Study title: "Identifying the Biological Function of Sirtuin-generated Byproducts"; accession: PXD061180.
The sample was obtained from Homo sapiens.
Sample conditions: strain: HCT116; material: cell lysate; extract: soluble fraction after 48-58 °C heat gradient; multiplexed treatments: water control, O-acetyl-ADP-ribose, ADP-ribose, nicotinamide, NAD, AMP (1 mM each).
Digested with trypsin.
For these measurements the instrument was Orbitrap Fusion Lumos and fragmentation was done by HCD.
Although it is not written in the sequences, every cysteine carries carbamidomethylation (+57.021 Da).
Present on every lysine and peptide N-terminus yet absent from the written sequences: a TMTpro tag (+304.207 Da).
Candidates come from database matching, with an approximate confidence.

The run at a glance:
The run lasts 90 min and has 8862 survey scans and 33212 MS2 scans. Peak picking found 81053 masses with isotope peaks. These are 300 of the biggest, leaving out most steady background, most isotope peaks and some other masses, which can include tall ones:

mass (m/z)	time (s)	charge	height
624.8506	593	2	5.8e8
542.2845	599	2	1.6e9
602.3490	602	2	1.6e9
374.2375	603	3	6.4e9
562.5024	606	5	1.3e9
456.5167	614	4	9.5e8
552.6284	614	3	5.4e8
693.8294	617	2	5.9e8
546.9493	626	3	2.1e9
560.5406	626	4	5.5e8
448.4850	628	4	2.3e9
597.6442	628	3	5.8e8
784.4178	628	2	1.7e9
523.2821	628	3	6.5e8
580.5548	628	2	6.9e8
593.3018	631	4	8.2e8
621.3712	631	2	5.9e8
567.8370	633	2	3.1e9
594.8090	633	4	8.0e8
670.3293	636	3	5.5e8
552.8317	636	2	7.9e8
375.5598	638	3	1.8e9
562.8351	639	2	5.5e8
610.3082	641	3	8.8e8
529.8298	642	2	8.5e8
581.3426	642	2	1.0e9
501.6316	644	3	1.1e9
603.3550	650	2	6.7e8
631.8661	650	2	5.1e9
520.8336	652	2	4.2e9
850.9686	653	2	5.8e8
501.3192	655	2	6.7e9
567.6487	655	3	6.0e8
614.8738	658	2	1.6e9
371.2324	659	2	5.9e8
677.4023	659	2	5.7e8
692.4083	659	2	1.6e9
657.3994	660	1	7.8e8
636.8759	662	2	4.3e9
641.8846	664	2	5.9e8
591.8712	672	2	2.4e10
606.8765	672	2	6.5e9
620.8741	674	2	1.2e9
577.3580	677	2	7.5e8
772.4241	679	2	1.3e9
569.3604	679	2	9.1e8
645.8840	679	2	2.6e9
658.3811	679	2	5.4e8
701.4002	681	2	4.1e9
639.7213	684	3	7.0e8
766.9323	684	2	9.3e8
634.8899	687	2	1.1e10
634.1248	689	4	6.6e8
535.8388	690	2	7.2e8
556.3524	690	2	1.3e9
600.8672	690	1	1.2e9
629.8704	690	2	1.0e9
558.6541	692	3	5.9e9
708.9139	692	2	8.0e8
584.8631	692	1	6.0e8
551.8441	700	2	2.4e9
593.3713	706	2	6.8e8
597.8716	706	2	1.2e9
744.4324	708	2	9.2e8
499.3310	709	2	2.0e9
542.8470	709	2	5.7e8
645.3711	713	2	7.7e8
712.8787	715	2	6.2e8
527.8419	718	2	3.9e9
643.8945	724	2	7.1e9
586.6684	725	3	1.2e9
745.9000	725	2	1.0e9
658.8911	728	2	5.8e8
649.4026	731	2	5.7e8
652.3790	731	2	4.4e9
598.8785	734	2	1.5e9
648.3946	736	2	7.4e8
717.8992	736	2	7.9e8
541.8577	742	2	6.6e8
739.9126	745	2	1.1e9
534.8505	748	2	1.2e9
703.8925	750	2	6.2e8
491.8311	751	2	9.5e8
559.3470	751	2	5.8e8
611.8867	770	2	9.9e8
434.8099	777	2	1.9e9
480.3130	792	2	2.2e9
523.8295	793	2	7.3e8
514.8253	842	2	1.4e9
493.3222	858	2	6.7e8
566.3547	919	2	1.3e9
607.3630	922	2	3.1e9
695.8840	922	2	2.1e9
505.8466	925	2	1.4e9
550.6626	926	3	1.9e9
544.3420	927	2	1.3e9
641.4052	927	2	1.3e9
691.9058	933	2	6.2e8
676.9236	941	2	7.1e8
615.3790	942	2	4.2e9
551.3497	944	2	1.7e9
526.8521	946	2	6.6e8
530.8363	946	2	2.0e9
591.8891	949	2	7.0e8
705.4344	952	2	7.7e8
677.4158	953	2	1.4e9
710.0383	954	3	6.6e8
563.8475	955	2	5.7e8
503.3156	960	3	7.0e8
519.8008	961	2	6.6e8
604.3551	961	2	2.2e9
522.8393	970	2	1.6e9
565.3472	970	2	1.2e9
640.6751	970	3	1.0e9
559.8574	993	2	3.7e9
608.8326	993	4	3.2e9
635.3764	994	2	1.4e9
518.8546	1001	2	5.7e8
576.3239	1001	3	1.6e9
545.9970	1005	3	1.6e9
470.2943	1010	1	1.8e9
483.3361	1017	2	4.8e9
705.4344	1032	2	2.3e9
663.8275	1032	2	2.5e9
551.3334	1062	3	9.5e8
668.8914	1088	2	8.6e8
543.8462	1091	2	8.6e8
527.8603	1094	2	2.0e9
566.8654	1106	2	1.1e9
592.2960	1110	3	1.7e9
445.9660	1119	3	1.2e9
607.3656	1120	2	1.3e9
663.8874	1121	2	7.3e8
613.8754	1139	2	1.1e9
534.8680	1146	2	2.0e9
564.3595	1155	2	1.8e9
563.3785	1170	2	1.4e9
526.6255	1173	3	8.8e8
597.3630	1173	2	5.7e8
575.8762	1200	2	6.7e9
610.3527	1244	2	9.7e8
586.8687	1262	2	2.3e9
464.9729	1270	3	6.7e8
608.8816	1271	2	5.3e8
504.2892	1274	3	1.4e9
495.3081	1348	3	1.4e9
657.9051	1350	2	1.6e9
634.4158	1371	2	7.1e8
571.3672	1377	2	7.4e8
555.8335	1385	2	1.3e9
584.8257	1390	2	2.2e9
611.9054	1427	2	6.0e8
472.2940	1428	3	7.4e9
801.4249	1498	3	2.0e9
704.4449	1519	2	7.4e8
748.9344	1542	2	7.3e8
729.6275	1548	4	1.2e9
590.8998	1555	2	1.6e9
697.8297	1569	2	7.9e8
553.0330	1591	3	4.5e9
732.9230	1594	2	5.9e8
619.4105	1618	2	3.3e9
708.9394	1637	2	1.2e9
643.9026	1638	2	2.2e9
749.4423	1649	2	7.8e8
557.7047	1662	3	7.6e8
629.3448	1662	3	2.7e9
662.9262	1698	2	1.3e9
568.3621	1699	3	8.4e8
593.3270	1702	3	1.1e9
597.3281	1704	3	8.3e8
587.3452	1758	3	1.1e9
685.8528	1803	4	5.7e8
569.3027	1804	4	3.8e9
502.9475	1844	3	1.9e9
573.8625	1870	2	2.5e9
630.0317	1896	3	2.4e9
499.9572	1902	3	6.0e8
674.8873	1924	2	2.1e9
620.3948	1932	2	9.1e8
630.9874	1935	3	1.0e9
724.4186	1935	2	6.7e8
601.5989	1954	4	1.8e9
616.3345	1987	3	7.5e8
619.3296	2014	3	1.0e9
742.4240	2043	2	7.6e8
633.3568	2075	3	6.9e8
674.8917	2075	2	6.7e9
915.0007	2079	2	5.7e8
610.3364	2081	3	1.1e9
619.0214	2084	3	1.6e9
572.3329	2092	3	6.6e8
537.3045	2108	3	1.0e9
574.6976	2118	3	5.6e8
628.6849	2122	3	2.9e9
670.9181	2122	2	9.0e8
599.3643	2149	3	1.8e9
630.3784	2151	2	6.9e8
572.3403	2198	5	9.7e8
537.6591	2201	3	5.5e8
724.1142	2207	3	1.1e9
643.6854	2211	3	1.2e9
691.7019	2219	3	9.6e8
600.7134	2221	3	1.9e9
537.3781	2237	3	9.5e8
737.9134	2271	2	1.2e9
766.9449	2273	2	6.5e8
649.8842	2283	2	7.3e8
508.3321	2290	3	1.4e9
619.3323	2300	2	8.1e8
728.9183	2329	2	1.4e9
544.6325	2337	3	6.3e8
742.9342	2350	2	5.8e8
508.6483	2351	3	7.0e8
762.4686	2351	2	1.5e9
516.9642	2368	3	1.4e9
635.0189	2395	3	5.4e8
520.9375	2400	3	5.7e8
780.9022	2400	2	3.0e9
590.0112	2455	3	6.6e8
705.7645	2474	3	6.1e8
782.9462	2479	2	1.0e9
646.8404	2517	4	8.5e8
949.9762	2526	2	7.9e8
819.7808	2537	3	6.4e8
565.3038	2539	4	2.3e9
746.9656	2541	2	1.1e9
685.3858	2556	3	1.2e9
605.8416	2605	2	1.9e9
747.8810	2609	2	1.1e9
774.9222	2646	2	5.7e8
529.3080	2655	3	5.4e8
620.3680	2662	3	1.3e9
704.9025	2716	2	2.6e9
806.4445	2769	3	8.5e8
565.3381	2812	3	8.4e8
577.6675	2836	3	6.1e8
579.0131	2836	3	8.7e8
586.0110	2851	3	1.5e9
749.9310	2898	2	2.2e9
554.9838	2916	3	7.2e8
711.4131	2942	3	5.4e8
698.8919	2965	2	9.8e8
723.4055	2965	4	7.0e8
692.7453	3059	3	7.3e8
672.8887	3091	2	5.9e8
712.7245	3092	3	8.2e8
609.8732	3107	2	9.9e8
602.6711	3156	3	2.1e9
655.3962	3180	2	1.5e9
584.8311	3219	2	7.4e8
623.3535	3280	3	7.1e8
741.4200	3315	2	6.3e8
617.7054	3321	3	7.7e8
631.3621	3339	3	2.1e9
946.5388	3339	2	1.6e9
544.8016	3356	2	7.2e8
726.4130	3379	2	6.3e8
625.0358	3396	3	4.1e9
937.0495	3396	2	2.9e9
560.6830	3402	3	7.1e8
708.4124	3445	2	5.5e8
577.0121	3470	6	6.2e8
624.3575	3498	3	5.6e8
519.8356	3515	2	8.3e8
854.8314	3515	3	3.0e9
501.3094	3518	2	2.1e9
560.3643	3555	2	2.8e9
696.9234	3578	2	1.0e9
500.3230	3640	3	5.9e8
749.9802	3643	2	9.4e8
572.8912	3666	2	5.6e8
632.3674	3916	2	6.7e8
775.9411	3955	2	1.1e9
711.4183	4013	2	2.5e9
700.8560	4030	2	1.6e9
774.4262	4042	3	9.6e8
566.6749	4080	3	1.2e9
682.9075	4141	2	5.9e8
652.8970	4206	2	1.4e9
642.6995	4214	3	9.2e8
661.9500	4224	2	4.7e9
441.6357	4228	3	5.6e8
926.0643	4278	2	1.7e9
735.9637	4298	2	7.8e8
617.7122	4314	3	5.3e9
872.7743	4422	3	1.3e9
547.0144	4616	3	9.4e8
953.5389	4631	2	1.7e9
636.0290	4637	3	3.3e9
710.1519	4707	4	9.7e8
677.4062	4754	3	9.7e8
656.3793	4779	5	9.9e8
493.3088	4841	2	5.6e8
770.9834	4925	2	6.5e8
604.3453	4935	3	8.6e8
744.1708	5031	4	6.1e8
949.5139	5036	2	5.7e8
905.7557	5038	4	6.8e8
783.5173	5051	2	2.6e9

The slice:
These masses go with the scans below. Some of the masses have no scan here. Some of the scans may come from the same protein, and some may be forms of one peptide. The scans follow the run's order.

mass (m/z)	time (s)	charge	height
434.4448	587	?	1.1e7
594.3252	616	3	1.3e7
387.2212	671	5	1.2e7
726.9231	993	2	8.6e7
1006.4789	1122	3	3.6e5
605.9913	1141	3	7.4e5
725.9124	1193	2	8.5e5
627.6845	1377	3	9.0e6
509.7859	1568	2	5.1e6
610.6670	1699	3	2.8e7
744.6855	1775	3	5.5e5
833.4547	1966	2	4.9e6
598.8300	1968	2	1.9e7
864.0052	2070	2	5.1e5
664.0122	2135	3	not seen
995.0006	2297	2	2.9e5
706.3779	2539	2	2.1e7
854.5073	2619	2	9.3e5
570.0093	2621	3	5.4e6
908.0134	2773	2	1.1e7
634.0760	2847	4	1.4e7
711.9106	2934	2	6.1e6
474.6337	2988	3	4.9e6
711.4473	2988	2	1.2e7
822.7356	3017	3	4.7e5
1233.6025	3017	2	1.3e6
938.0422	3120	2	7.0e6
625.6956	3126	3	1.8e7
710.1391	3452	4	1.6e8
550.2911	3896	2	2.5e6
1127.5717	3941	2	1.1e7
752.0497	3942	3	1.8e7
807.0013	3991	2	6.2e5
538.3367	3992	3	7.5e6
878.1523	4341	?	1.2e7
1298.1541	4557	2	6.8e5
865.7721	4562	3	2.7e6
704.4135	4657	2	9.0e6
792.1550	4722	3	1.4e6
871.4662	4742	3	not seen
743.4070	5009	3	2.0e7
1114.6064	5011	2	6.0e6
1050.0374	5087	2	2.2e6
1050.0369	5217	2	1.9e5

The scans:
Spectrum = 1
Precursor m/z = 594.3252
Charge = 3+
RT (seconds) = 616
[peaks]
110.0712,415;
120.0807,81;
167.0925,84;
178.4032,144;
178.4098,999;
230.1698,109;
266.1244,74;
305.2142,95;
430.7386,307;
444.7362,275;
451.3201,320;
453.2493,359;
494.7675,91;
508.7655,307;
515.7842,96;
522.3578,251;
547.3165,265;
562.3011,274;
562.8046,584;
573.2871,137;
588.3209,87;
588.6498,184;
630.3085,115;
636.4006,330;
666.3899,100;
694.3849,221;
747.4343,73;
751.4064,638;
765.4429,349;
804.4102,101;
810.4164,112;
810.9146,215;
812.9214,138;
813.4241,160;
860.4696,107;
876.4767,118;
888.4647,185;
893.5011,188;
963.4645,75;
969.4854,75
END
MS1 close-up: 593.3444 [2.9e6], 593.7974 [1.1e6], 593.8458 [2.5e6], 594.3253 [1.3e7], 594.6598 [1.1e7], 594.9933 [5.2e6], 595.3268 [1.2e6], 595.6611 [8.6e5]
Interpretation: NQFGHQENAK
Probability: 99%
Ion assignments: imm. H = 110.0712; imm. F = 120.0807; int HQ = 266.1244; tag ion = 305.2142; b5 2+ = 444.7362; y1 = 451.3201; b6 2+ = 508.7655; y6 2+ = 515.7842; y2 = 522.3578; b2 = 547.3165; b7 2+ = 573.2871; p-H2O 3+ = 588.3209; p-NH3 3+ = 588.6498; b8 2+ = 630.3085; y3 = 636.4006; a3 = 666.3899; b3 = 694.3849; y4-H2O = 747.4343; b4 = 751.4064; y4 = 765.4429; a5 = 860.4696; y5-NH3 = 876.4767; b5 = 888.4647; y5 = 893.5011

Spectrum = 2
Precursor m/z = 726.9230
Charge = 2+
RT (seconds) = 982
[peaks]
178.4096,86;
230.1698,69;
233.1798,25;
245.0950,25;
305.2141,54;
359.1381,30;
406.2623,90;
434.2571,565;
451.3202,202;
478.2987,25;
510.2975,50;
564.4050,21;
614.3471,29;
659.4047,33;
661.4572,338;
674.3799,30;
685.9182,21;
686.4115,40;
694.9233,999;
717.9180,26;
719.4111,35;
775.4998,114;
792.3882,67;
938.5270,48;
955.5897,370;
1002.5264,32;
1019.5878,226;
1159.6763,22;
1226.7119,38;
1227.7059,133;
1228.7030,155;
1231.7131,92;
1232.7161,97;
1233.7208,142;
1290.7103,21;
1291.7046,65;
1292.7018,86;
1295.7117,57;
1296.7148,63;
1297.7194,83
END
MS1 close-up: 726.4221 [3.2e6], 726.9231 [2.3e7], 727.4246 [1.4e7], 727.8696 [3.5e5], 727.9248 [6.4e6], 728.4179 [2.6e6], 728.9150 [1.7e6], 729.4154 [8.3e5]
Interpretation: EPM[+15.9949]NPIK
Probability: 99%
Ion assignments: tag ion = 305.2141; int PM[+15.9949]N = 359.1381; a1 = 406.2623; b1 = 434.2571; y1 = 451.3202; y6-CH4SO 2+ = 478.2987; y6 2+ = 510.2975; y2 = 564.4050; b3-CH4SO = 614.3471; y3 = 661.4572; p-CH4SO 2+ = 694.9233; p-H2O 2+ = 717.9180; y4 = 775.4998; b4 = 792.3882; b6-CH4SO = 938.5270; y6-CH4SO = 955.5897; b6 = 1002.5264; y6 = 1019.5878

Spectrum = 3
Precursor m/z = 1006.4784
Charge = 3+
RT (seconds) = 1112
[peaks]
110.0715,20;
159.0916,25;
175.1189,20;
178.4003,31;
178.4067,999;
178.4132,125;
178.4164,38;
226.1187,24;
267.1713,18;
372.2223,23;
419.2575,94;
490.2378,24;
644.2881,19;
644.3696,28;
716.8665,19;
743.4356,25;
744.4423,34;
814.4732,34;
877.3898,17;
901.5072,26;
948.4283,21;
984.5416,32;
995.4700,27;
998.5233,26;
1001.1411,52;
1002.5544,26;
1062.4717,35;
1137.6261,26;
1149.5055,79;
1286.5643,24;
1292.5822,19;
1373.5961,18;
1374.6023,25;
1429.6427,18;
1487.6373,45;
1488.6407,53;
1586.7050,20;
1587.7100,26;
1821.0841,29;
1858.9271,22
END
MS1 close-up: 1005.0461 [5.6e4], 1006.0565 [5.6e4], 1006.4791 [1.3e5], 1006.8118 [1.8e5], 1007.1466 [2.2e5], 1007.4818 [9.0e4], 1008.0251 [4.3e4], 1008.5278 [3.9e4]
Interpretation: NPQVASTWNEVNSHSNAQCVSNNR
Probability: 99%
Ion assignments: imm. H = 110.0715; imm. W = 159.0916; y1 = 175.1189; b1 = 419.2575; y4 = 490.2378; b3 = 644.3696; b4 = 743.4356; b5 = 814.4732; y7 = 877.3898; b6 = 901.5072; y8 = 948.4283; b7-H2O = 984.5416; b7 = 1002.5544; y9 = 1062.4717; y10 = 1149.5055; y11 = 1286.5643; y12 = 1373.5961; y12 iso1 = 1374.6023; y13 = 1487.6373; y13 iso1 = 1488.6407; y14 = 1586.7050; y14 iso1 = 1587.7100

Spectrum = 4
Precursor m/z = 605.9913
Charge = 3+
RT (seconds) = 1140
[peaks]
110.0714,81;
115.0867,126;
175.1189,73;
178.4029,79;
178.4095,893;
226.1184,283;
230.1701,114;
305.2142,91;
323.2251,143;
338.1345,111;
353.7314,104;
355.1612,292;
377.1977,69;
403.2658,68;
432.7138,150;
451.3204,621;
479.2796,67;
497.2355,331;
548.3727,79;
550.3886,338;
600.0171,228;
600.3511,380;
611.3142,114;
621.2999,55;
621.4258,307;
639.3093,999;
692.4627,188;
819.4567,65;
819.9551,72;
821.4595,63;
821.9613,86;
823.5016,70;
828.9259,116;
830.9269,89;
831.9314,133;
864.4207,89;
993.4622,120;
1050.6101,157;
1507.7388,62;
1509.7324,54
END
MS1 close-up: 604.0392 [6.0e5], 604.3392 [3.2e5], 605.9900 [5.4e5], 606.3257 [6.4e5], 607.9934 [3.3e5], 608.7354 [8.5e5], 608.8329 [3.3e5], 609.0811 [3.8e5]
Interpretation: SSCPQEMAAVK
Probability: 99%
Ion assignments: tag ion = 305.2142; int PQE = 355.1612; y1 = 451.3204; b2 = 479.2796; y2 = 550.3886; a3 = 611.3142; b3-H2O = 621.2999; y3 = 621.4258; b3 = 639.3093; y4 = 692.4627; y5 = 823.5016; b5 = 864.4207; b6 = 993.4622

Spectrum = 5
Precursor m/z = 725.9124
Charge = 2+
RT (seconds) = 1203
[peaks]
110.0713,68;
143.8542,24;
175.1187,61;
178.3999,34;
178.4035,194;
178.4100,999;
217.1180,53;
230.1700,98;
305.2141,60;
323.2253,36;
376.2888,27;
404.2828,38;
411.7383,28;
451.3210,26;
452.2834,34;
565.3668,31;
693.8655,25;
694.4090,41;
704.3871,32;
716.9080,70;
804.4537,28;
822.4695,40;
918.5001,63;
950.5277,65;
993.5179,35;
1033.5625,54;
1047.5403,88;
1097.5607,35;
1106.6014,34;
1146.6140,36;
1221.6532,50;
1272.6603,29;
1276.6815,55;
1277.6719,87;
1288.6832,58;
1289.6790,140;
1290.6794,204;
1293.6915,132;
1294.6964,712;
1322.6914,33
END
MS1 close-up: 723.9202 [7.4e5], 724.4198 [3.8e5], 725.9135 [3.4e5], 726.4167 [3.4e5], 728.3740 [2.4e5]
Interpretation: VENSSTAIGIR
Probability: 90%
Ion assignments: y1 = 175.1187; tag ion = 305.2141; a1 = 376.2888; b1 = 404.2828; p-H2O 2+ = 716.9080; y8 = 804.4537; y9 = 918.5001; b7 = 993.5179; y10 = 1047.5403; b8 = 1106.6014

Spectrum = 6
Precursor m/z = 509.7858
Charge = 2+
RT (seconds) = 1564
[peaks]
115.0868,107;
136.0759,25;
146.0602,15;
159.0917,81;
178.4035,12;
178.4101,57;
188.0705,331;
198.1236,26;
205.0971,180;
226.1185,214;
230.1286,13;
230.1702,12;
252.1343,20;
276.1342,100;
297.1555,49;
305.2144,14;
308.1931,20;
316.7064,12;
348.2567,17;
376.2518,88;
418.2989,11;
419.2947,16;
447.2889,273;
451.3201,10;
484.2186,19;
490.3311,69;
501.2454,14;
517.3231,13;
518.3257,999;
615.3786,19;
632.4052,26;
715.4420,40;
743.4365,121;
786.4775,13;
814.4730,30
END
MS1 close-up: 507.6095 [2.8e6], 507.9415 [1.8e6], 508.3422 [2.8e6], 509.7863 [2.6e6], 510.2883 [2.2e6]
Interpretation: AAAPQAW
Probability: 99%
Ion assignments: imm. W = 159.0917; int PQ-CO = 198.1236; y1 = 205.0971; int PQ = 226.1185; y2 = 276.1342; int APQ = 297.1555; tag ion = 305.2144; a1 = 348.2567; b1 = 376.2518; a2 = 419.2947; b2 = 447.2889; y4-NH3 = 484.2186; a3 = 490.3311; y4 = 501.2454; b3 = 518.3257; b4 = 615.3786; a5 = 715.4420; b5 = 743.4365; a6 = 786.4775; b6 = 814.4730

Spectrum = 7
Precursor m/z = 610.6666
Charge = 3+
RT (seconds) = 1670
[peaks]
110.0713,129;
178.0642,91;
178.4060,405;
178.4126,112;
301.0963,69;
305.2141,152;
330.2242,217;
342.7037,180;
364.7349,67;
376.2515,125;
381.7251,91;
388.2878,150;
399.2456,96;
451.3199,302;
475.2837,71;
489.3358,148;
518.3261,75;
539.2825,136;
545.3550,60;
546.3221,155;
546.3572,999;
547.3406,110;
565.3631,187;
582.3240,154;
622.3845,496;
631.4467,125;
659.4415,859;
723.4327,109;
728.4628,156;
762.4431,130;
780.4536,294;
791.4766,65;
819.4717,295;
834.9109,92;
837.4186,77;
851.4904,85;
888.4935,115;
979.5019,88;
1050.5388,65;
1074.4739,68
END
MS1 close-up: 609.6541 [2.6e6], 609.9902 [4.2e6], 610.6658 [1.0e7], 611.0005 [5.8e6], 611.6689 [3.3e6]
Interpretation: ALGICCAGTGNK
Probability: 99%
Ion assignments: tag ion = 305.2141; b1 = 376.2515; y5-H2O 2+ = 381.7251; y1 = 451.3199; b2 = 489.3358; b3 = 546.3572; y2 = 565.3631; y3 = 622.3845; a4 = 631.4467; b4 = 659.4415; y4 = 723.4327; y5-H2O = 762.4431; y5 = 780.4536; a5 = 791.4766; b5 = 819.4717; y6 = 851.4904; b6 = 979.5019; b7 = 1050.5388

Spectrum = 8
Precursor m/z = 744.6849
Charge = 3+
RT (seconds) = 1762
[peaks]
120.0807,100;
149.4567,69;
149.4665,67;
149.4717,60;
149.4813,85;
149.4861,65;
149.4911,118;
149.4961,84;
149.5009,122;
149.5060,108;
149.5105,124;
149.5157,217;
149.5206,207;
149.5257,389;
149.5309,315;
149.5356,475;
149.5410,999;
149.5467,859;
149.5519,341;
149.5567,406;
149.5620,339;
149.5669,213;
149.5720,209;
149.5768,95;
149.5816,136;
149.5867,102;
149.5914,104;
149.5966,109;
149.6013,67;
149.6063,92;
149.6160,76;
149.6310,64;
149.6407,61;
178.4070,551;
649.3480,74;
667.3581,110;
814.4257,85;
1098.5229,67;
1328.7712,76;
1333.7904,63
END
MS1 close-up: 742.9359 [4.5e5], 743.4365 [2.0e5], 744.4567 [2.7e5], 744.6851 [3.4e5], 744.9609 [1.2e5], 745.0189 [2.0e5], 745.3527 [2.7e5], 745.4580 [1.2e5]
Interpretation: SSTSFM[+15.9949]SSSSSSSSWLTR
Probability: 55%
Lower-ranked matches: another sequence or form (45%)
Ion assignments: imm. F = 120.0807; b4-H2O = 649.3480; b4 = 667.3581; b5 = 814.4257

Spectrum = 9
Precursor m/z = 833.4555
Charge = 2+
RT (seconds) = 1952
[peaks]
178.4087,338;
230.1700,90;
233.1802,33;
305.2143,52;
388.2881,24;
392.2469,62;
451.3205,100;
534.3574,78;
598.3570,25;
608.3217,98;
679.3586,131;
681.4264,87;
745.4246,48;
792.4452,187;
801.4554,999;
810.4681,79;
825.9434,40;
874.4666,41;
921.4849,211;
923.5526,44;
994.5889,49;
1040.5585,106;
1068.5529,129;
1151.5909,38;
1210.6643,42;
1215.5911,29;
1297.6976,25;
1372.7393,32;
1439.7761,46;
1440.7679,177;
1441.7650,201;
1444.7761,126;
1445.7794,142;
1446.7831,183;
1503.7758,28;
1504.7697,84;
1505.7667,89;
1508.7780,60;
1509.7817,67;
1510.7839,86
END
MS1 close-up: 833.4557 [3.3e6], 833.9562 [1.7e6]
Interpretation: SSEALEFM[+15.9949]K
Probability: 99%
Ion assignments: tag ion = 305.2143; b1 = 392.2469; y1 = 451.3205; y2-CH4SO = 534.3574; y2 = 598.3570; b3 = 608.3217; b4 = 679.3586; y3-CH4SO = 681.4264; y3 = 745.4246; b5 = 792.4452; p-CH4SO 2+ = 801.4554; y4-CH4SO = 810.4681; y4 = 874.4666; b6 = 921.4849; y5-CH4SO = 923.5526; y6-CH4SO = 994.5889; a7 = 1040.5585; b7 = 1068.5529; b8-CH4SO = 1151.5909; y8-CH4SO = 1210.6643; b8 = 1215.5911

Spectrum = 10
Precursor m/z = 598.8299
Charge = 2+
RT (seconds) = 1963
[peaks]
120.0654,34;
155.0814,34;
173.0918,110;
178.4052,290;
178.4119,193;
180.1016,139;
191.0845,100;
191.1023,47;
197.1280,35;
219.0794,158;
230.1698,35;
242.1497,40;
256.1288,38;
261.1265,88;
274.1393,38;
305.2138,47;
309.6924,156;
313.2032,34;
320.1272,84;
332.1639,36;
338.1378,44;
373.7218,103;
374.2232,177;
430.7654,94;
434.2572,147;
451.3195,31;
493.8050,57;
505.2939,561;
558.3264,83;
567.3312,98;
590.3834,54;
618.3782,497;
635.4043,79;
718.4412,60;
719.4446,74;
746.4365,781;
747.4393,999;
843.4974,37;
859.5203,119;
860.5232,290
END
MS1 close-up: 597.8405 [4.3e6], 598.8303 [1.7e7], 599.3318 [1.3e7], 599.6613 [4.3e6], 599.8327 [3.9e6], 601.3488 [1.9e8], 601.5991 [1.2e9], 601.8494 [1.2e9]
Interpretation: EALQLM[+15.9949]AT
Probability: 99%
Ion assignments: y1 = 120.0654; y2-H2O = 173.0918; int M[+15.9949]A-CO = 191.0845; y2 = 191.1023; int M[+15.9949]A = 219.0794; int LQ = 242.1497; int LM[+15.9949] = 261.1265; y3-CH4SO = 274.1393; tag ion = 305.2138; y3-H2O = 320.1272; int LM[+15.9949]A = 332.1639; y3 = 338.1378; b1 = 434.2572; b2 = 505.2939; a3 = 590.3834; b3 = 618.3782; a4 = 718.4412; b4 = 746.4365; b5 = 859.5203

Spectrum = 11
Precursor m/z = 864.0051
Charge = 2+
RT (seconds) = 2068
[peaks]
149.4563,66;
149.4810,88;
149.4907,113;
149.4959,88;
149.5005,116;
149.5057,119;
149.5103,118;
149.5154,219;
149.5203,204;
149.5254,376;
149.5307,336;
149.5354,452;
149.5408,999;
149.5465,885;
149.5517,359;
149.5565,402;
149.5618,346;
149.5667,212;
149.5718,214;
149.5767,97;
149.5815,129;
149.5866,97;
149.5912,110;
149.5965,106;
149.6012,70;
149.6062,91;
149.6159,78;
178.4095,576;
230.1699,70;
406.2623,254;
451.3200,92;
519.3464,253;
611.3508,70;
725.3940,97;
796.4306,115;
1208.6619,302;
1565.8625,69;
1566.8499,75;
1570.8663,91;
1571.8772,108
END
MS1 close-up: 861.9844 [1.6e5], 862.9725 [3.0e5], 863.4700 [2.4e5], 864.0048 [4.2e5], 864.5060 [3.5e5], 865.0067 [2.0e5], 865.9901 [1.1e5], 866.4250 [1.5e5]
Interpretation: TIPTTIANCK
Probability: 90%
Ion assignments: b1 = 406.2623; y1 = 451.3200; b2 = 519.3464; y2 = 611.3508; y3 = 725.3940; y4 = 796.4306; y8 = 1208.6619

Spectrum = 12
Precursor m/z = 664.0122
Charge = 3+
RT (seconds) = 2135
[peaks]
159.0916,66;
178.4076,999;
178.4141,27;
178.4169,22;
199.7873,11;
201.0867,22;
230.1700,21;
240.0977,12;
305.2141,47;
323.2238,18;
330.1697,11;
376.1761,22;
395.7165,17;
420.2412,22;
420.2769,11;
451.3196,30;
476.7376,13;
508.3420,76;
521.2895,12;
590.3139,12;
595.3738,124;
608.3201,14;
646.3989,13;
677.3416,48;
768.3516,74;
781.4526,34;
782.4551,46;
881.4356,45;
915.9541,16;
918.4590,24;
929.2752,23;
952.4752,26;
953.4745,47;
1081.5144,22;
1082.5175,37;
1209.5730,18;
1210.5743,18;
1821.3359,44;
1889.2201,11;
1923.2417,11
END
Interpretation: DTSCLAEQWSGK
Probability: 99%
Ion assignments: imm. W = 159.0916; tag ion = 305.2141; b1 = 420.2412; y1 = 451.3196; y2 = 508.3420; b2 = 521.2895; b3-H2O = 590.3139; y3 = 595.3738; b3 = 608.3201; b4 = 768.3516; y4 = 781.4526; b5 = 881.4356; b6 = 952.4752; b7 = 1081.5144; b8 = 1209.5730; b8 iso1 = 1210.5743

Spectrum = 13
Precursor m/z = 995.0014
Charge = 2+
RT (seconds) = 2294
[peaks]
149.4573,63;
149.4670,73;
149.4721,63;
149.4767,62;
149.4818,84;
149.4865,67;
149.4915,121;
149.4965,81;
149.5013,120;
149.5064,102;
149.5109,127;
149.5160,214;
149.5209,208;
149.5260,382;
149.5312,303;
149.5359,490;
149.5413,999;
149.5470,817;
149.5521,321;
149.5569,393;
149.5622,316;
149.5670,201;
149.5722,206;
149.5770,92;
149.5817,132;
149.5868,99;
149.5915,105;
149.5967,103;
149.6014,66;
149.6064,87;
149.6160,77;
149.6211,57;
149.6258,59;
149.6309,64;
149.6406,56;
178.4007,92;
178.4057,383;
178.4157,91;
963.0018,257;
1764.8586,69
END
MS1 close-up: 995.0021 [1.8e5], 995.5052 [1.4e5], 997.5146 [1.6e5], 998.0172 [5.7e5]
Interpretation: CFEM[+15.9949]SSFVETK
Probability: 60%
Lower-ranked matches: another sequence or form (40%)
Ion assignments: p-CH4SO 2+ = 963.0018

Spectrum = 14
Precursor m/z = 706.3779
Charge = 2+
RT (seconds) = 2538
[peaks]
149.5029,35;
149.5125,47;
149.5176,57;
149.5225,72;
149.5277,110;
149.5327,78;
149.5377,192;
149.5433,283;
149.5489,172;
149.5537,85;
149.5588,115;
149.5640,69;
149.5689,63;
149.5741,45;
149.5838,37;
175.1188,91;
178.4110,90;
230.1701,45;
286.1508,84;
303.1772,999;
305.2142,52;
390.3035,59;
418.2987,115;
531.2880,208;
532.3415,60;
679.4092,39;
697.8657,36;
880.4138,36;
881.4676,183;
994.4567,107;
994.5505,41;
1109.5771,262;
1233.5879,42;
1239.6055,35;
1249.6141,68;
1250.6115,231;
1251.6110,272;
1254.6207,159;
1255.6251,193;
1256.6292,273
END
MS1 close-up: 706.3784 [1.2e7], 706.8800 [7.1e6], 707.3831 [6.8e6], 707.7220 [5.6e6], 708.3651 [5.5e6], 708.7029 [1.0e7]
Interpretation: INFSDLDQR
Probability: 99%
Ion assignments: y1 = 175.1188; y2-NH3 = 286.1508; y2 = 303.1772; tag ion = 305.2142; a1 = 390.3035; b1 = 418.2987; y4 = 531.2880; b2 = 532.3415; b3 = 679.4092; p-NH3 2+ = 697.8657; y7 = 880.4138; b5 = 881.4676; y8 = 994.4567; b6 = 994.5505; b7 = 1109.5771

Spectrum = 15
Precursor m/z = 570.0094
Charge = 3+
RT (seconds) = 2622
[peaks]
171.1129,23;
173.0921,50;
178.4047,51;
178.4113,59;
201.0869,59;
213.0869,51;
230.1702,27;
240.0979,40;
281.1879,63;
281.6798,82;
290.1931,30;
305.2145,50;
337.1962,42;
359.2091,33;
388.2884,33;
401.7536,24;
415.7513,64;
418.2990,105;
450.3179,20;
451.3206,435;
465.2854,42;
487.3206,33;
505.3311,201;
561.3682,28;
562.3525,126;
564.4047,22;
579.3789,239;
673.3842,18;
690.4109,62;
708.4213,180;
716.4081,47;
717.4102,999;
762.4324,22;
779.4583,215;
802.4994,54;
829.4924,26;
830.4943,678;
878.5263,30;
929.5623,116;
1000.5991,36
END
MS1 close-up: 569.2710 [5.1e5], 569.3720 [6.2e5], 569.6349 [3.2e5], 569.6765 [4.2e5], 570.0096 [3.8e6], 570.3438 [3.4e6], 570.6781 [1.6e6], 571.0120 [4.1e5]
Interpretation: LSPDIVAEQK
Probability: 99%
Ion assignments: int VA = 171.1129; int AE-CO = 173.0921; int AE = 201.0869; int PD = 213.0869; y2-NH3 2+ = 281.6798; y2 2+ = 290.1931; tag ion = 305.2145; b1 = 418.2990; y1 = 451.3206; b2-H2O = 487.3206; b2 = 505.3311; y2-H2O = 561.3682; y2-NH3 = 562.3525; y2 = 579.3789; y3-H2O = 690.4109; y3 = 708.4213; b4 = 717.4102; y4-NH3 = 762.4324; y4 = 779.4583; a5 = 802.4994; b5 = 830.4943; y5 = 878.5263; b6 = 929.5623; b7 = 1000.5991

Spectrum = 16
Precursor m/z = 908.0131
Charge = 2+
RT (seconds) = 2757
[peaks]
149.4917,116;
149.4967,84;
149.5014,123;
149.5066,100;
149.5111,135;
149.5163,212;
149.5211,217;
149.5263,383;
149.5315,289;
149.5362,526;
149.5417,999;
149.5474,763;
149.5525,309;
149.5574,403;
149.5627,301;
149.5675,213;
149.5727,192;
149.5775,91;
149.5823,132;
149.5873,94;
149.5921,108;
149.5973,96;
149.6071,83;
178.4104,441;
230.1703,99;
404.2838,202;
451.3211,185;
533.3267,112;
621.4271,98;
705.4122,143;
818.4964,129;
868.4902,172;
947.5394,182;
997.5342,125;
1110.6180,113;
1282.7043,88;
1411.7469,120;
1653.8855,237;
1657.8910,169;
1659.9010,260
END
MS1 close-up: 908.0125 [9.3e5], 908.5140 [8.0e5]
Interpretation: VETALESCGLK
Probability: 99%
Ion assignments: b1 = 404.2838; y1 = 451.3211; b2 = 533.3267; y3 = 621.4271; b4 = 705.4122; b5 = 818.4964; y5 = 868.4902; b6 = 947.5394; y6 = 997.5342; y7 = 1110.6180; y9 = 1282.7043; y10 = 1411.7469

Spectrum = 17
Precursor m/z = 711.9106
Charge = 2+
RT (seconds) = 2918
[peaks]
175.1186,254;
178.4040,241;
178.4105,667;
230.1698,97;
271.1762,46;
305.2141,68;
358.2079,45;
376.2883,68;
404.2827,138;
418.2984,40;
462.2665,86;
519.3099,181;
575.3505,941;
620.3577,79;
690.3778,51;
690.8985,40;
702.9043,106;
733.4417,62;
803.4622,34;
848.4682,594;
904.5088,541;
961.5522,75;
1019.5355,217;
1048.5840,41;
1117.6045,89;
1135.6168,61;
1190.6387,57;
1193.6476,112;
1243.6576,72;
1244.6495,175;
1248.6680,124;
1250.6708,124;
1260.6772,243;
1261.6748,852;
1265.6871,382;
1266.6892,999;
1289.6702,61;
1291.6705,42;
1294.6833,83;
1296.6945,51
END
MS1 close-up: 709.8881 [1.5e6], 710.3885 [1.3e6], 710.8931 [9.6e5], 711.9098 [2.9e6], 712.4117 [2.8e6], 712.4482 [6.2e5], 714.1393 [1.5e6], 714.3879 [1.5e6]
Interpretation: VDTLDISSIR
Probability: 99%
Ion assignments: y1 = 175.1186; y2-NH3 = 271.1762; tag ion = 305.2141; y3-NH3 = 358.2079; a1 = 376.2883; b1 = 404.2827; y4 = 462.2665; b2 = 519.3099; y5 = 575.3505; b3 = 620.3577; y6 = 690.3778; p-H2O 2+ = 702.9043; b4 = 733.4417; y7 = 803.4622; b5 = 848.4682; y8 = 904.5088; b6 = 961.5522; y9 = 1019.5355; b7 = 1048.5840; b8-H2O = 1117.6045; b8 = 1135.6168

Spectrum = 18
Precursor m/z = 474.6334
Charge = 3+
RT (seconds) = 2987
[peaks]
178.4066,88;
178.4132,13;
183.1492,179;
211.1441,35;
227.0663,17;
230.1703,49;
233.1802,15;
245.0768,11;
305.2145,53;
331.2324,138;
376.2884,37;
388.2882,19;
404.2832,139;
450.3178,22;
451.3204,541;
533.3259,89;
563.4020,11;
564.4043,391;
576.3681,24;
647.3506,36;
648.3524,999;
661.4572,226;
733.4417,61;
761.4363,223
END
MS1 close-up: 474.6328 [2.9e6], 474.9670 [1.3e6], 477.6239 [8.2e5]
Interpretation: VEDLPLK
Probability: 98%
Ion assignments: int LP-CO = 183.1492; int LP = 211.1441; int ED-H2O = 227.0663; int ED = 245.0768; tag ion = 305.2145; y3 2+ = 331.2324; a1 = 376.2884; b1 = 404.2832; y1 = 451.3204; b2 = 533.3259; y2 = 564.4043; b3 = 648.3524; y3 = 661.4572; a4 = 733.4417; b4 = 761.4363

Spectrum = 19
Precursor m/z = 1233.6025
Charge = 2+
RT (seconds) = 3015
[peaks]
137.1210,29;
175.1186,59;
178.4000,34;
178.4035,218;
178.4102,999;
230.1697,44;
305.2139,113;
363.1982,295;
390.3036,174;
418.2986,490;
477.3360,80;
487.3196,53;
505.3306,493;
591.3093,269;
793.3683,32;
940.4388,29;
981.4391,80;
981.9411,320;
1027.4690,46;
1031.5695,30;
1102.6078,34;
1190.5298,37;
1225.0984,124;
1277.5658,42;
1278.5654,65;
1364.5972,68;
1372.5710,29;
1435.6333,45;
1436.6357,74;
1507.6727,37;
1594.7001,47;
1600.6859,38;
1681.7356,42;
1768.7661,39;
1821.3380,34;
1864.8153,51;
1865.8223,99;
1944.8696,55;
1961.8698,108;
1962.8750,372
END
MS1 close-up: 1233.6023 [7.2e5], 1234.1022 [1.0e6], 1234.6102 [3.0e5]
Interpretation: LSPPSSSAASSYSFSDLN[+0.9840]STR
Probability: 98%
Ion assignments: y1 = 175.1186; tag ion = 305.2139; y3 = 363.1982; a1 = 390.3036; b1 = 418.2986; a2 = 477.3360; b2-H2O = 487.3196; b2 = 505.3306; y5 = 591.3093; y7 = 793.3683; y8 = 940.4388; y19 2+ = 981.4391; y9 = 1027.4690; b8 = 1031.5695; b9 = 1102.6078; y10 = 1190.5298; p-NH3 2+ = 1225.0984; y11 = 1277.5658; y11 iso1 = 1278.5654; y12 = 1364.5972; y13 = 1435.6333; y13 iso1 = 1436.6357; y18 = 1864.8153; y18 iso1 = 1865.8223; y19 = 1961.8698

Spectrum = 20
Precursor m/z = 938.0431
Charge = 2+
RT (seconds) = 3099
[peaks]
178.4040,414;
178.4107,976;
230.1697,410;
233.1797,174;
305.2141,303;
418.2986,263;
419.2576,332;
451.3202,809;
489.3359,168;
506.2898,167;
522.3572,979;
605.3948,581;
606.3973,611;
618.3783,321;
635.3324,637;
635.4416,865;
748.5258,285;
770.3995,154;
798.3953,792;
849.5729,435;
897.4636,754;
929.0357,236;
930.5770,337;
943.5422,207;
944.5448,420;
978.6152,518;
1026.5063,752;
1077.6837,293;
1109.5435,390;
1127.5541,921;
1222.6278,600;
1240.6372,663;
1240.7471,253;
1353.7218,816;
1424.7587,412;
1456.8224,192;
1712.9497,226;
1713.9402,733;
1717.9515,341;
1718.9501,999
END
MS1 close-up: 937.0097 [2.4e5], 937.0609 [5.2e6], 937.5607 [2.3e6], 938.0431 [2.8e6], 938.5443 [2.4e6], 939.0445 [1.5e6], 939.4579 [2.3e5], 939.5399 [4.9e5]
Interpretation: NSEYVETIIAK
Probability: 99%
Ion assignments: tag ion = 305.2141; b1 = 419.2576; y1 = 451.3202; b2 = 506.2898; y2 = 522.3572; b3 = 635.3324; y3 = 635.4416; y4 = 748.5258; a4 = 770.3995; b4 = 798.3953; y5 = 849.5729; b5 = 897.4636; p-H2O 2+ = 929.0357; y6 = 978.6152; b6 = 1026.5063; y7 = 1077.6837; b7-H2O = 1109.5435; b7 = 1127.5541; b8-H2O = 1222.6278; b8 = 1240.6372; y8 = 1240.7471; b9 = 1353.7218; b10 = 1424.7587; y10 = 1456.8224

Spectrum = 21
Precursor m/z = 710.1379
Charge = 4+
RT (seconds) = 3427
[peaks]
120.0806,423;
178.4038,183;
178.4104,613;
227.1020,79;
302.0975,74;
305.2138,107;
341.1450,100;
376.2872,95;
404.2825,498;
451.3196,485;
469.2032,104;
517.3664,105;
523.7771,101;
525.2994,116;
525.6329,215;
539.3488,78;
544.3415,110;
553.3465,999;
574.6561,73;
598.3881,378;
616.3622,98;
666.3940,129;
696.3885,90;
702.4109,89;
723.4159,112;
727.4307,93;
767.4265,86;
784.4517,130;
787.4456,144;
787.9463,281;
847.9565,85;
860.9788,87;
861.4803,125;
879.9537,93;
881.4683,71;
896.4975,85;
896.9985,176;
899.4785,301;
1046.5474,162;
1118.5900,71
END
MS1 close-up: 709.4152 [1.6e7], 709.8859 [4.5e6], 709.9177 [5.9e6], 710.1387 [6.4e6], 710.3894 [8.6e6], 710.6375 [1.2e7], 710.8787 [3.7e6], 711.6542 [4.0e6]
Interpretation: VPDGKPENQFAFN[+0.9840]GEFK
Probability: 99%
Ion assignments: imm. F = 120.0806; int PE = 227.1020; int N[+0.9840]GE = 302.0975; tag ion = 305.2138; int PEN = 341.1450; a1 = 376.2872; b1 = 404.2825; y1 = 451.3196; int PENQ = 469.2032; y6 2+ = 523.7771; b5-H2O 2+ = 544.3415; b5 2+ = 553.3465; y2 = 598.3881; b3 = 616.3622; b7 2+ = 666.3940; int PDGK = 702.4109; b8 2+ = 723.4159; y3 = 727.4307; y4-NH3 = 767.4265; y4 = 784.4517; b9 2+ = 787.4456; b10 2+ = 860.9788; b10 2+ iso1 = 861.4803; y5-H2O = 881.4683; b11 2+ = 896.4975; b11 2+ iso1 = 896.9985; y5 = 899.4785; y6 = 1046.5474

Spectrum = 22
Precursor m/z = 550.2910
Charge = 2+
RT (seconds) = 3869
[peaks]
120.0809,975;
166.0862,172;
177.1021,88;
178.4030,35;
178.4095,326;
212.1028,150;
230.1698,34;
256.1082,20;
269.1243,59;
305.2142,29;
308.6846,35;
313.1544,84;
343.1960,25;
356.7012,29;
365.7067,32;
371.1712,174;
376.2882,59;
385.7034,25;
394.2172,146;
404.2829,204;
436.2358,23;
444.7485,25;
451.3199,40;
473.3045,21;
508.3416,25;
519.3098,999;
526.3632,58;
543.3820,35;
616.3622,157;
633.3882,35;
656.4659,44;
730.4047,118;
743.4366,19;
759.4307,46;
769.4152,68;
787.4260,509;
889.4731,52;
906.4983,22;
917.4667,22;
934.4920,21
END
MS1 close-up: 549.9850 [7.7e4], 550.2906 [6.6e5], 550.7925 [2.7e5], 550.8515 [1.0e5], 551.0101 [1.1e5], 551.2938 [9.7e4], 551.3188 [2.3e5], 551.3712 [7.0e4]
Interpretation: VDPNGFF
Probability: 99%
Ion assignments: imm. F = 120.0809; y1 = 166.0862; int PN = 212.1028; int PNG = 269.1243; tag ion = 305.2142; y2 = 313.1544; a1 = 376.2882; b1 = 404.2829; b2 = 519.3098; b3 = 616.3622; b4 = 730.4047; a5 = 759.4307; b5-H2O = 769.4152; b5 = 787.4260; a6 = 906.4983; b6-NH3 = 917.4667; b6 = 934.4920

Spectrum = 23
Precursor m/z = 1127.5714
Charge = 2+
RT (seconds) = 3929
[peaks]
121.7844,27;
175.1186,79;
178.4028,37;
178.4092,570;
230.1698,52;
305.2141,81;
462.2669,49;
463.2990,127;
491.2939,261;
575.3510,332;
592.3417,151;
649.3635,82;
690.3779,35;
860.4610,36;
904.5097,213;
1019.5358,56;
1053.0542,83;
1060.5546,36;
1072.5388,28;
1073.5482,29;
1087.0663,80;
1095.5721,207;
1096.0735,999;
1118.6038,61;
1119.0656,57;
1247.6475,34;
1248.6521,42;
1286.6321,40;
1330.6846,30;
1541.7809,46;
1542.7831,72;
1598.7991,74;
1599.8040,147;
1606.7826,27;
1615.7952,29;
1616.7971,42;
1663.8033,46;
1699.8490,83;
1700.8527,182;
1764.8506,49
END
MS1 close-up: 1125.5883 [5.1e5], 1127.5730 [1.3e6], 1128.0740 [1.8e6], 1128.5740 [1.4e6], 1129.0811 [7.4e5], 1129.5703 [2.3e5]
Compared with scan 17, the neutral mass is about 831.32 Da heavier. The peaks in common include that scan's y1, y4, y5, y6, y8 and y9.
Interpretation: WTGPNM[+15.9949]EVDTLDISSIR
Probability: 99%
Ion assignments: y1 = 175.1186; tag ion = 305.2141; y4 = 462.2669; a1 = 463.2990; b1 = 491.2939; y5 = 575.3510; b2 = 592.3417; b3 = 649.3635; y6 = 690.3779; b5 = 860.4610; y8 = 904.5097; y9 = 1019.5358; b7-CH4SO = 1072.5388; b7-CH4SO iso1 = 1073.5482; p-CH4SO 2+ = 1095.5721; y10 = 1118.6038; p-NH3 2+ = 1119.0656; y11 = 1247.6475; y11 iso1 = 1248.6521; b9-CH4SO = 1286.6321; y12-CH4SO = 1330.6846; y14-CH4SO = 1541.7809; y14-CH4SO iso1 = 1542.7831; y15-CH4SO = 1598.7991; b12-CH4SO = 1615.7952; b12-CH4SO iso1 = 1616.7971; y16-CH4SO = 1699.8490

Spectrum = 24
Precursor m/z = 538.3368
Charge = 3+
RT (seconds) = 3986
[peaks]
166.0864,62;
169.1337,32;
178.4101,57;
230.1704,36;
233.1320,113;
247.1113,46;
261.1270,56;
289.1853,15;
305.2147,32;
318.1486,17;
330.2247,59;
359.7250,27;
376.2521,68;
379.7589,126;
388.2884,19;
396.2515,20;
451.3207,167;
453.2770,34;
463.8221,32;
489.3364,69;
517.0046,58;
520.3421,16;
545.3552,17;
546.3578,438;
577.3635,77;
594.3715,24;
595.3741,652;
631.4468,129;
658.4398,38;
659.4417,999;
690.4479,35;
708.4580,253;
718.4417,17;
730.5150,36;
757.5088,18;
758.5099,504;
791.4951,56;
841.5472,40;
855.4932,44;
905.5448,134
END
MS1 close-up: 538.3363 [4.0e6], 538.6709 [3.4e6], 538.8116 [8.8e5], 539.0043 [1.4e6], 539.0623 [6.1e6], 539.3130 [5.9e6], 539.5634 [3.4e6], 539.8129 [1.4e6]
Interpretation: ALGLVM[+15.9949]LGSK
Probability: 99%
Ion assignments: int M[+15.9949]L-CO = 233.1320; int VM[+15.9949] = 247.1113; int M[+15.9949]L = 261.1270; y3-H2O 2+ = 289.1853; tag ion = 305.2147; int M[+15.9949]LG = 318.1486; b1 = 376.2521; y1 = 451.3207; b2 = 489.3364; p-CH4SO 3+ = 517.0046; y2-H2O = 520.3421; b3 = 546.3578; y3-H2O = 577.3635; y3 = 595.3741; a4 = 631.4468; b4 = 659.4417; y4-H2O = 690.4479; y4 = 708.4580; a5 = 730.5150; b5 = 758.5099; y5-CH4SO = 791.4951; b6-CH4SO = 841.5472; y5 = 855.4932; b6 = 905.5448

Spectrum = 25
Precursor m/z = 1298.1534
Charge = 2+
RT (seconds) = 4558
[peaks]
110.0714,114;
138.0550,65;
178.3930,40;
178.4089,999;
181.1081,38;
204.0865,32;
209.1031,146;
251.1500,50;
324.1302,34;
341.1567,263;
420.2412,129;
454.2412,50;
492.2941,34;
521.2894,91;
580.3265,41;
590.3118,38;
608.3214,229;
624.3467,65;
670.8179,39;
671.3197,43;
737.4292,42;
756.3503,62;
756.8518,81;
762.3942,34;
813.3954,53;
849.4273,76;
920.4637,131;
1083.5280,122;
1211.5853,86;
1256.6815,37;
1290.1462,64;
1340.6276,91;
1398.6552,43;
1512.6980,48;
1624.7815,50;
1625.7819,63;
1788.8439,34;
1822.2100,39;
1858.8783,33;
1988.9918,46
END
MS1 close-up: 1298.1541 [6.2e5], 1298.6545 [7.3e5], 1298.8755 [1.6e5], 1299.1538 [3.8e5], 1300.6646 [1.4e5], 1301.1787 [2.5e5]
Interpretation: DTSPGSAYQEGGGLYALGLIHAN
Probability: 99%
Ion assignments: imm. H = 110.0714; int HA-CO = 181.1081; int HA = 209.1031; int IH = 251.1500; y3-NH3 = 324.1302; y3 = 341.1567; b1 = 420.2412; y4 = 454.2412; b2 = 521.2894; a3 = 580.3265; b3-H2O = 590.3118; b3 = 608.3214; y6 = 624.3467; y7 = 737.4292; b5 = 762.3942; b6 = 849.4273; b7 = 920.4637; b8 = 1083.5280; b9 = 1211.5853; b10 = 1340.6276; b14 = 1624.7815; b14 iso1 = 1625.7819; b16 = 1858.8783

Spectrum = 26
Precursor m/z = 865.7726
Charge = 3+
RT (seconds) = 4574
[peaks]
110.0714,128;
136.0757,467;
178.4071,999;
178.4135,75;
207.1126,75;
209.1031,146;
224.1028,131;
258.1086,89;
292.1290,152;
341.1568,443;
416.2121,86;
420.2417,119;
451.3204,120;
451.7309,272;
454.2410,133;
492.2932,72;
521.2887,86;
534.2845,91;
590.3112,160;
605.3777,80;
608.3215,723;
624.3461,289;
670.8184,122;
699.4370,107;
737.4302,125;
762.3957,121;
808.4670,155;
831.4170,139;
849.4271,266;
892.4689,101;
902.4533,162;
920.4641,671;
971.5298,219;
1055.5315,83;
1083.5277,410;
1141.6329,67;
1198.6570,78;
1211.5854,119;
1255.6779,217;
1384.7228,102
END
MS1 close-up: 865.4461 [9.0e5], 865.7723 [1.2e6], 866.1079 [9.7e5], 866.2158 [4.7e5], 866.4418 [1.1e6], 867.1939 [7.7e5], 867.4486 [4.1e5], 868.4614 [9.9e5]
Same neutral mass as scan 25, in a different charge state and at about the same time. Recurring here: scan 25's b6, b7, b8, b9, y3, y4, y6 and y7.
Interpretation: DTSPGSAYQEGGGLYALGLIHAN
Probability: 99%
Ion assignments: imm. H = 110.0714; imm. Y = 136.0757; int HA = 209.1031; int QE = 258.1086; int YQ = 292.1290; y3 = 341.1568; b1 = 420.2417; y4 = 454.2410; b2 = 521.2887; b3-H2O = 590.3112; b3 = 608.3215; y6 = 624.3461; y7 = 737.4302; b5 = 762.3957; y8 = 808.4670; b6-H2O = 831.4170; b6 = 849.4271; a7 = 892.4689; b7-H2O = 902.4533; b7 = 920.4641; y9 = 971.5298; a8 = 1055.5315; b8 = 1083.5277; y11 = 1141.6329; y12 = 1198.6570; b9 = 1211.5854; y13 = 1255.6779; y14 = 1384.7228

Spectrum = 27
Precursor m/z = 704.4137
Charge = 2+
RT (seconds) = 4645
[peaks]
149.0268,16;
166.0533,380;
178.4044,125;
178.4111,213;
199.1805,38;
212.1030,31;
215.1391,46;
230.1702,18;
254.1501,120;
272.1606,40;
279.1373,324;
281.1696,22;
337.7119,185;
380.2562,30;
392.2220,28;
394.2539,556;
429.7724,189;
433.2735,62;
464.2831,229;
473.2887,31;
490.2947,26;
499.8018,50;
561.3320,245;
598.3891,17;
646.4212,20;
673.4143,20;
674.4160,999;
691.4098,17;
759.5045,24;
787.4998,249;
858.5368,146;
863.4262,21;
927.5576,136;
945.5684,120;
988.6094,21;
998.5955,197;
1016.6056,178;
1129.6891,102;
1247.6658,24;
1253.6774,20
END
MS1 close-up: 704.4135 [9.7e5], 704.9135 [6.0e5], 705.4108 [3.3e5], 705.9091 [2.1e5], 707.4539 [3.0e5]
Interpretation: QGALIASALIM[+15.9949]
Probability: 99%
Ion assignments: y1 = 166.0533; y2-CH4SO = 215.1391; int IAS-H2O = 254.1501; int IAS = 272.1606; y2 = 279.1373; y3 = 392.2220; b1 = 433.2735; b2 = 490.2947; b3 = 561.3320; a4 = 646.4212; b4 = 674.4160; a5 = 759.5045; b5 = 787.4998; b6 = 858.5368; b7-H2O = 927.5576; b7 = 945.5684; a8 = 988.6094; b8-H2O = 998.5955; b8 = 1016.6056; b9 = 1129.6891

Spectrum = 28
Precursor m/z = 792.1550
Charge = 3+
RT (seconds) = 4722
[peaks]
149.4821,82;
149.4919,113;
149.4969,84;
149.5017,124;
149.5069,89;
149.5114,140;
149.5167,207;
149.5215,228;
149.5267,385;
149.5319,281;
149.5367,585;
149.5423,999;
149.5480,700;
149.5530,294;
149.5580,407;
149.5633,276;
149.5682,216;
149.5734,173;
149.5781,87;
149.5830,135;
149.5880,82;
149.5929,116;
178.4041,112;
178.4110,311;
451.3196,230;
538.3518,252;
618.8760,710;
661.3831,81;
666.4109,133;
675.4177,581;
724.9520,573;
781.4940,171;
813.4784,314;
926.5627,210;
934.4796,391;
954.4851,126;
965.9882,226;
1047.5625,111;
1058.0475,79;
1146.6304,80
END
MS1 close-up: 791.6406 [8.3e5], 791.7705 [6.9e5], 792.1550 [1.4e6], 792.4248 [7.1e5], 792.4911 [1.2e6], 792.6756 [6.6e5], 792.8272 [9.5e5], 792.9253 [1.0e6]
Interpretation: KLEAADLVIFQSK
Probability: 99%
Ion assignments: y1 = 451.3196; y2 = 538.3518; b6 2+ = 618.8760; y3 = 666.4109; b7 2+ = 675.4177; b8 2+ = 724.9520; b9 2+ = 781.4940; y4 = 813.4784; y5 = 926.5627

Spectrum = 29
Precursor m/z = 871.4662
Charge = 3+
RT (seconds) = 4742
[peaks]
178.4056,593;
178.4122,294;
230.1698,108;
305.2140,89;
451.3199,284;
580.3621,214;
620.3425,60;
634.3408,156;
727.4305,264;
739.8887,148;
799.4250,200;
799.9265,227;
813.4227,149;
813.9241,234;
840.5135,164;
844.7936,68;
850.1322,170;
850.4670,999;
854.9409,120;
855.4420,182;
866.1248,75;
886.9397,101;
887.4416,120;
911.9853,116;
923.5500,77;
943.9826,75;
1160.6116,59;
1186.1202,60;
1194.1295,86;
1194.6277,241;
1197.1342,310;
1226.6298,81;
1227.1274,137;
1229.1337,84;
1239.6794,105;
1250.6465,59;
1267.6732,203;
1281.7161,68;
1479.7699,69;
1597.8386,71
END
Interpretation: YVRPGGGFEPNFM[+15.9949]LFEK
Probability: 90%
Ion assignments: tag ion = 305.2140; y1 = 451.3199; y2 = 580.3621; b9 2+ = 634.3408; y3 = 727.4305; b11 2+ = 739.8887; b12 2+ = 813.4227; b12 2+ iso1 = 813.9241; y4 = 840.5135; p-CH4SO 3+ = 850.1322; b13 2+ = 886.9397; b13 2+ iso1 = 887.4416; y5-CH4SO = 923.5500; a9 = 1239.6794; b9-NH3 = 1250.6465; b9 = 1267.6732; y8-CH4SO = 1281.7161

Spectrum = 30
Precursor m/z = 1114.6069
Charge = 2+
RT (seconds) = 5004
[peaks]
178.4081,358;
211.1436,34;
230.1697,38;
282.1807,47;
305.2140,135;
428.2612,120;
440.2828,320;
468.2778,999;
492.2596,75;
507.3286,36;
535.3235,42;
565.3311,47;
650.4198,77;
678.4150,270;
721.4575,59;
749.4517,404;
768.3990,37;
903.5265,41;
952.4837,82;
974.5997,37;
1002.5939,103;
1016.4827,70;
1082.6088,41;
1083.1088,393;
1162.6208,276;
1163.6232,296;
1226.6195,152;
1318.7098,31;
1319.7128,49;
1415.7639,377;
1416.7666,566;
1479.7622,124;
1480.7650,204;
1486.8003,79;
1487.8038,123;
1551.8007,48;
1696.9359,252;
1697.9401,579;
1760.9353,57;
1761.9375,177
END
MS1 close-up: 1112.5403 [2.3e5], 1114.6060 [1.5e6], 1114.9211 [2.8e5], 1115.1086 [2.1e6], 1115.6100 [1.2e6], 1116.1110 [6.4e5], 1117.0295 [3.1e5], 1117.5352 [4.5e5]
Interpretation: YPLAPGVPLPSPQDLM[+15.9949]GR
Probability: 90%
Ion assignments: int PLA = 282.1807; tag ion = 305.2140; y4-CH4SO = 428.2612; a1 = 440.2828; b1 = 468.2778; y4 = 492.2596; int PLAPGV = 535.3235; b2 = 565.3311; a3 = 650.4198; b3 = 678.4150; a4 = 721.4575; b4 = 749.4517; y7-CH4SO = 768.3990; b6 = 903.5265; y9-CH4SO = 952.4837; a7 = 974.5997; b7 = 1002.5939; y9 = 1016.4827; p-CH4SO 2+ = 1082.6088; y11-CH4SO = 1162.6208; y11-CH4SO iso1 = 1163.6232; y11 = 1226.6195; y13-CH4SO = 1318.7098; y13-CH4SO iso1 = 1319.7128; y14-CH4SO = 1415.7639; y14-CH4SO iso1 = 1416.7666; y14 = 1479.7622; y14 iso1 = 1480.7650; y15-CH4SO = 1486.8003; y15-CH4SO iso1 = 1487.8038; y17-CH4SO = 1696.9359; y17 = 1760.9353

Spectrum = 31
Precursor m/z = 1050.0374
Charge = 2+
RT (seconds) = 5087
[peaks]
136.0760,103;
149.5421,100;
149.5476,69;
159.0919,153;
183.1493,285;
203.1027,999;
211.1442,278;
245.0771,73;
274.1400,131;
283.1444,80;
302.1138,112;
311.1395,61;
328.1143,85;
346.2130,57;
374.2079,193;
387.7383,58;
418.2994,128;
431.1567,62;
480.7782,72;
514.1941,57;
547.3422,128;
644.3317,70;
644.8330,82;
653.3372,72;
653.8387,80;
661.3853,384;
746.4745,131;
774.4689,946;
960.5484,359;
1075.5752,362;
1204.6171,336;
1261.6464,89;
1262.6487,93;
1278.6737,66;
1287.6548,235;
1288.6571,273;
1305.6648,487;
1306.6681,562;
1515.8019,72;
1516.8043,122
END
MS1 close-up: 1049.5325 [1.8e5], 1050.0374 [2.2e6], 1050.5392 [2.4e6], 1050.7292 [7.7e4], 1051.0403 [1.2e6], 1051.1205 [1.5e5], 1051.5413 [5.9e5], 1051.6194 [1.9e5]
Interpretation: LENIWDETPLYFAPS
Probability: 99%
Ion assignments: imm. Y = 136.0760; imm. W = 159.0919; int PL-CO = 183.1493; y2 = 203.1027; int PL = 211.1442; int DE = 245.0771; y3 = 274.1400; int YF-CO = 283.1444; int WD = 302.1138; int YF = 311.1395; int PLY = 374.2079; b1 = 418.2994; int WDE = 431.1567; b2 = 547.3422; b3 = 661.3853; a4 = 746.4745; b4 = 774.4689; b5 = 960.5484; b6 = 1075.5752; b7 = 1204.6171; b8-H2O = 1287.6548; b8-H2O iso1 = 1288.6571; b8 = 1305.6648; b8 iso1 = 1306.6681; b10 = 1515.8019; b10 iso1 = 1516.8043

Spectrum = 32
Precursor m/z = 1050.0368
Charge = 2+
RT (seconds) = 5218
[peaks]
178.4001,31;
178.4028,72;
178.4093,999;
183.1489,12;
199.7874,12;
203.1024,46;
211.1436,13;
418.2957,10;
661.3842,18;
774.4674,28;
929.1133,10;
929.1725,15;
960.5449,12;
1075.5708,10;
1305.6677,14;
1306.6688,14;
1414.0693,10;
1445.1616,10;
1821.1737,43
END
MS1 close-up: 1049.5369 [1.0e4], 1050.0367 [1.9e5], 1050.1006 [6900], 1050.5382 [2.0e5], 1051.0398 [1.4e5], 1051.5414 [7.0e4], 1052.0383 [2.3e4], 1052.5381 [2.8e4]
Same precursor as scan 31, but 2 min later. Recurring here: that scan's b1, b3, b4, b5, b6, b8 and y2.
Interpretation: LENIWDETPLYFAPS
Probability: 90%
Ion assignments: y2 = 203.1024; b1 = 418.2957; b3 = 661.3842; b4 = 774.4674; b5 = 960.5449; b6 = 1075.5708; b8 = 1305.6677; b8 iso1 = 1306.6688

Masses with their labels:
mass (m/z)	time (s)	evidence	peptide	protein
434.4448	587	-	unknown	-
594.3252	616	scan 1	NQFGHQENAK	GPX1
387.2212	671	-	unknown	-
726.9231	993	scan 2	EPM[+15.9949]NPIK	PPA2
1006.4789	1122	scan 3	NPQVASTWNEVNSHSNAQCVSNNR	PCM1
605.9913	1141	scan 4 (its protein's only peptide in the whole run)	SSCPQEMAAVK	LYPLA2 (rests on one peptide)
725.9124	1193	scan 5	VENSSTAIGIR	PSMA3
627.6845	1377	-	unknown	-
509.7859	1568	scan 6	AAAPQAW	DBN1
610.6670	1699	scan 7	ALGICCAGTGNK	PSMD1
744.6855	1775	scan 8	SSTSFM[+15.9949]SSSSSSSSWLTR (uncertain)	EMD, if the peptide is right
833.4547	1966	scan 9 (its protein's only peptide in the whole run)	SSEALEFM[+15.9949]K	BSDC1 (rests on one peptide)
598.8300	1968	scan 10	EALQLM[+15.9949]AT	PSMD1
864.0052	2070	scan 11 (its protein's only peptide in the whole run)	TIPTTIANCK	PHLPP2 (rests on one peptide)
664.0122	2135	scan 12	DTSCLAEQWSGK	CNPY3
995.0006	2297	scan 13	CFEM[+15.9949]SSFVETK (uncertain)	PLCB3, if the peptide is right
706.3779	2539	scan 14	INFSDLDQR	PCM1
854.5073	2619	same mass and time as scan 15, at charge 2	LSPDIVAEQK	NQO1
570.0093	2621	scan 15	LSPDIVAEQK	NQO1
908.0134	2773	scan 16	VETALESCGLK	PLCB3
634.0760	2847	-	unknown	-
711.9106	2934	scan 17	VDTLDISSIR	PLCB3
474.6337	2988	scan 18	VEDLPLK	PCM1
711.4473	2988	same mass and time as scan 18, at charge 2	VEDLPLK	PCM1
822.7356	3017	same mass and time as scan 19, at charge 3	LSPPSSSAASSYSFSDLN[+0.9840]STR	EMD
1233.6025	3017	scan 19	LSPPSSSAASSYSFSDLN[+0.9840]STR	EMD
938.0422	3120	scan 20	NSEYVETIIAK	PSMD1
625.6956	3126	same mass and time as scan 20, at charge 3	NSEYVETIIAK	PSMD1
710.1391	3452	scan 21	VPDGKPENQFAFN[+0.9840]GEFK	PPA2
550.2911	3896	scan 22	VDPNGFF	PLCB3
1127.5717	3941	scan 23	WTGPNM[+15.9949]EVDTLDISSIR	PLCB3
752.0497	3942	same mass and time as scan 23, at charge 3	WTGPNM[+15.9949]EVDTLDISSIR	PLCB3
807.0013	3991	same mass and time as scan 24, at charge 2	ALGLVM[+15.9949]LGSK	PSMD1
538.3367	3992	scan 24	ALGLVM[+15.9949]LGSK	PSMD1
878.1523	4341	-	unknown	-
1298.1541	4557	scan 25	DTSPGSAYQEGGGLYALGLIHAN	PSMD1
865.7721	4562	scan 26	DTSPGSAYQEGGGLYALGLIHAN	PSMD1
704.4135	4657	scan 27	QGALIASALIM[+15.9949]	PSMD1
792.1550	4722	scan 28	KLEAADLVIFQSK	a variant or close relative of NQO1
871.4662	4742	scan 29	YVRPGGGFEPNFM[+15.9949]LFEK	GPX1
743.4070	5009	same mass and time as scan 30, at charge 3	YPLAPGVPLPSPQDLM[+15.9949]GR	PLCB3
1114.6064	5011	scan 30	YPLAPGVPLPSPQDLM[+15.9949]GR	PLCB3
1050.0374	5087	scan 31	LENIWDETPLYFAPS	NQO1
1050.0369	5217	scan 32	LENIWDETPLYFAPS	NQO1

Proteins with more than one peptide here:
- Scans 1 and 29: 2 peptides of Glutathione peroxidase 1 (GPX1, P07203). These scans cover residues 79-88 and 98-114 of its 203 residues.
- Scans 2 and 21: 2 peptides of Inorganic pyrophosphatase 2, mitochondrial (PPA2, Q9H2U2). These scans cover residues 112-118 and 243-259 of its 334 residues.
- Scans 3, 14 and 18: 3 peptides of Pericentriolar material 1 protein (PCM1, Q15154). These scans cover residues 107-115, 550-573 and 1966-1972 of its 2024 residues.
- Scans 7, 10, 20, 24, 25, 26 and 27: 6 peptides of 26S proteasome non-ATPase regulatory subunit 1 (PSMD1, Q99460). These scans cover residues 93-103, 418-425, 430-452, 515-524, 655-666 and 685-695 of its 953 residues.
- Scans 15, 28, 31 and 32: 3 peptides of NAD(P)H dehydrogenase [quinone] 1 (NQO1, P15559) or of its close relatives.
- Scans 16, 17, 22, 23 and 30: 5 peptides of 1-phosphatidylinositol 4,5-bisphosphate phosphodiesterase beta-3 (PLCB3, Q01970). These scans cover residues 45-51, 54-70, 186-196 and 445-462 of its 1234 residues. Scan 13 may belong here too.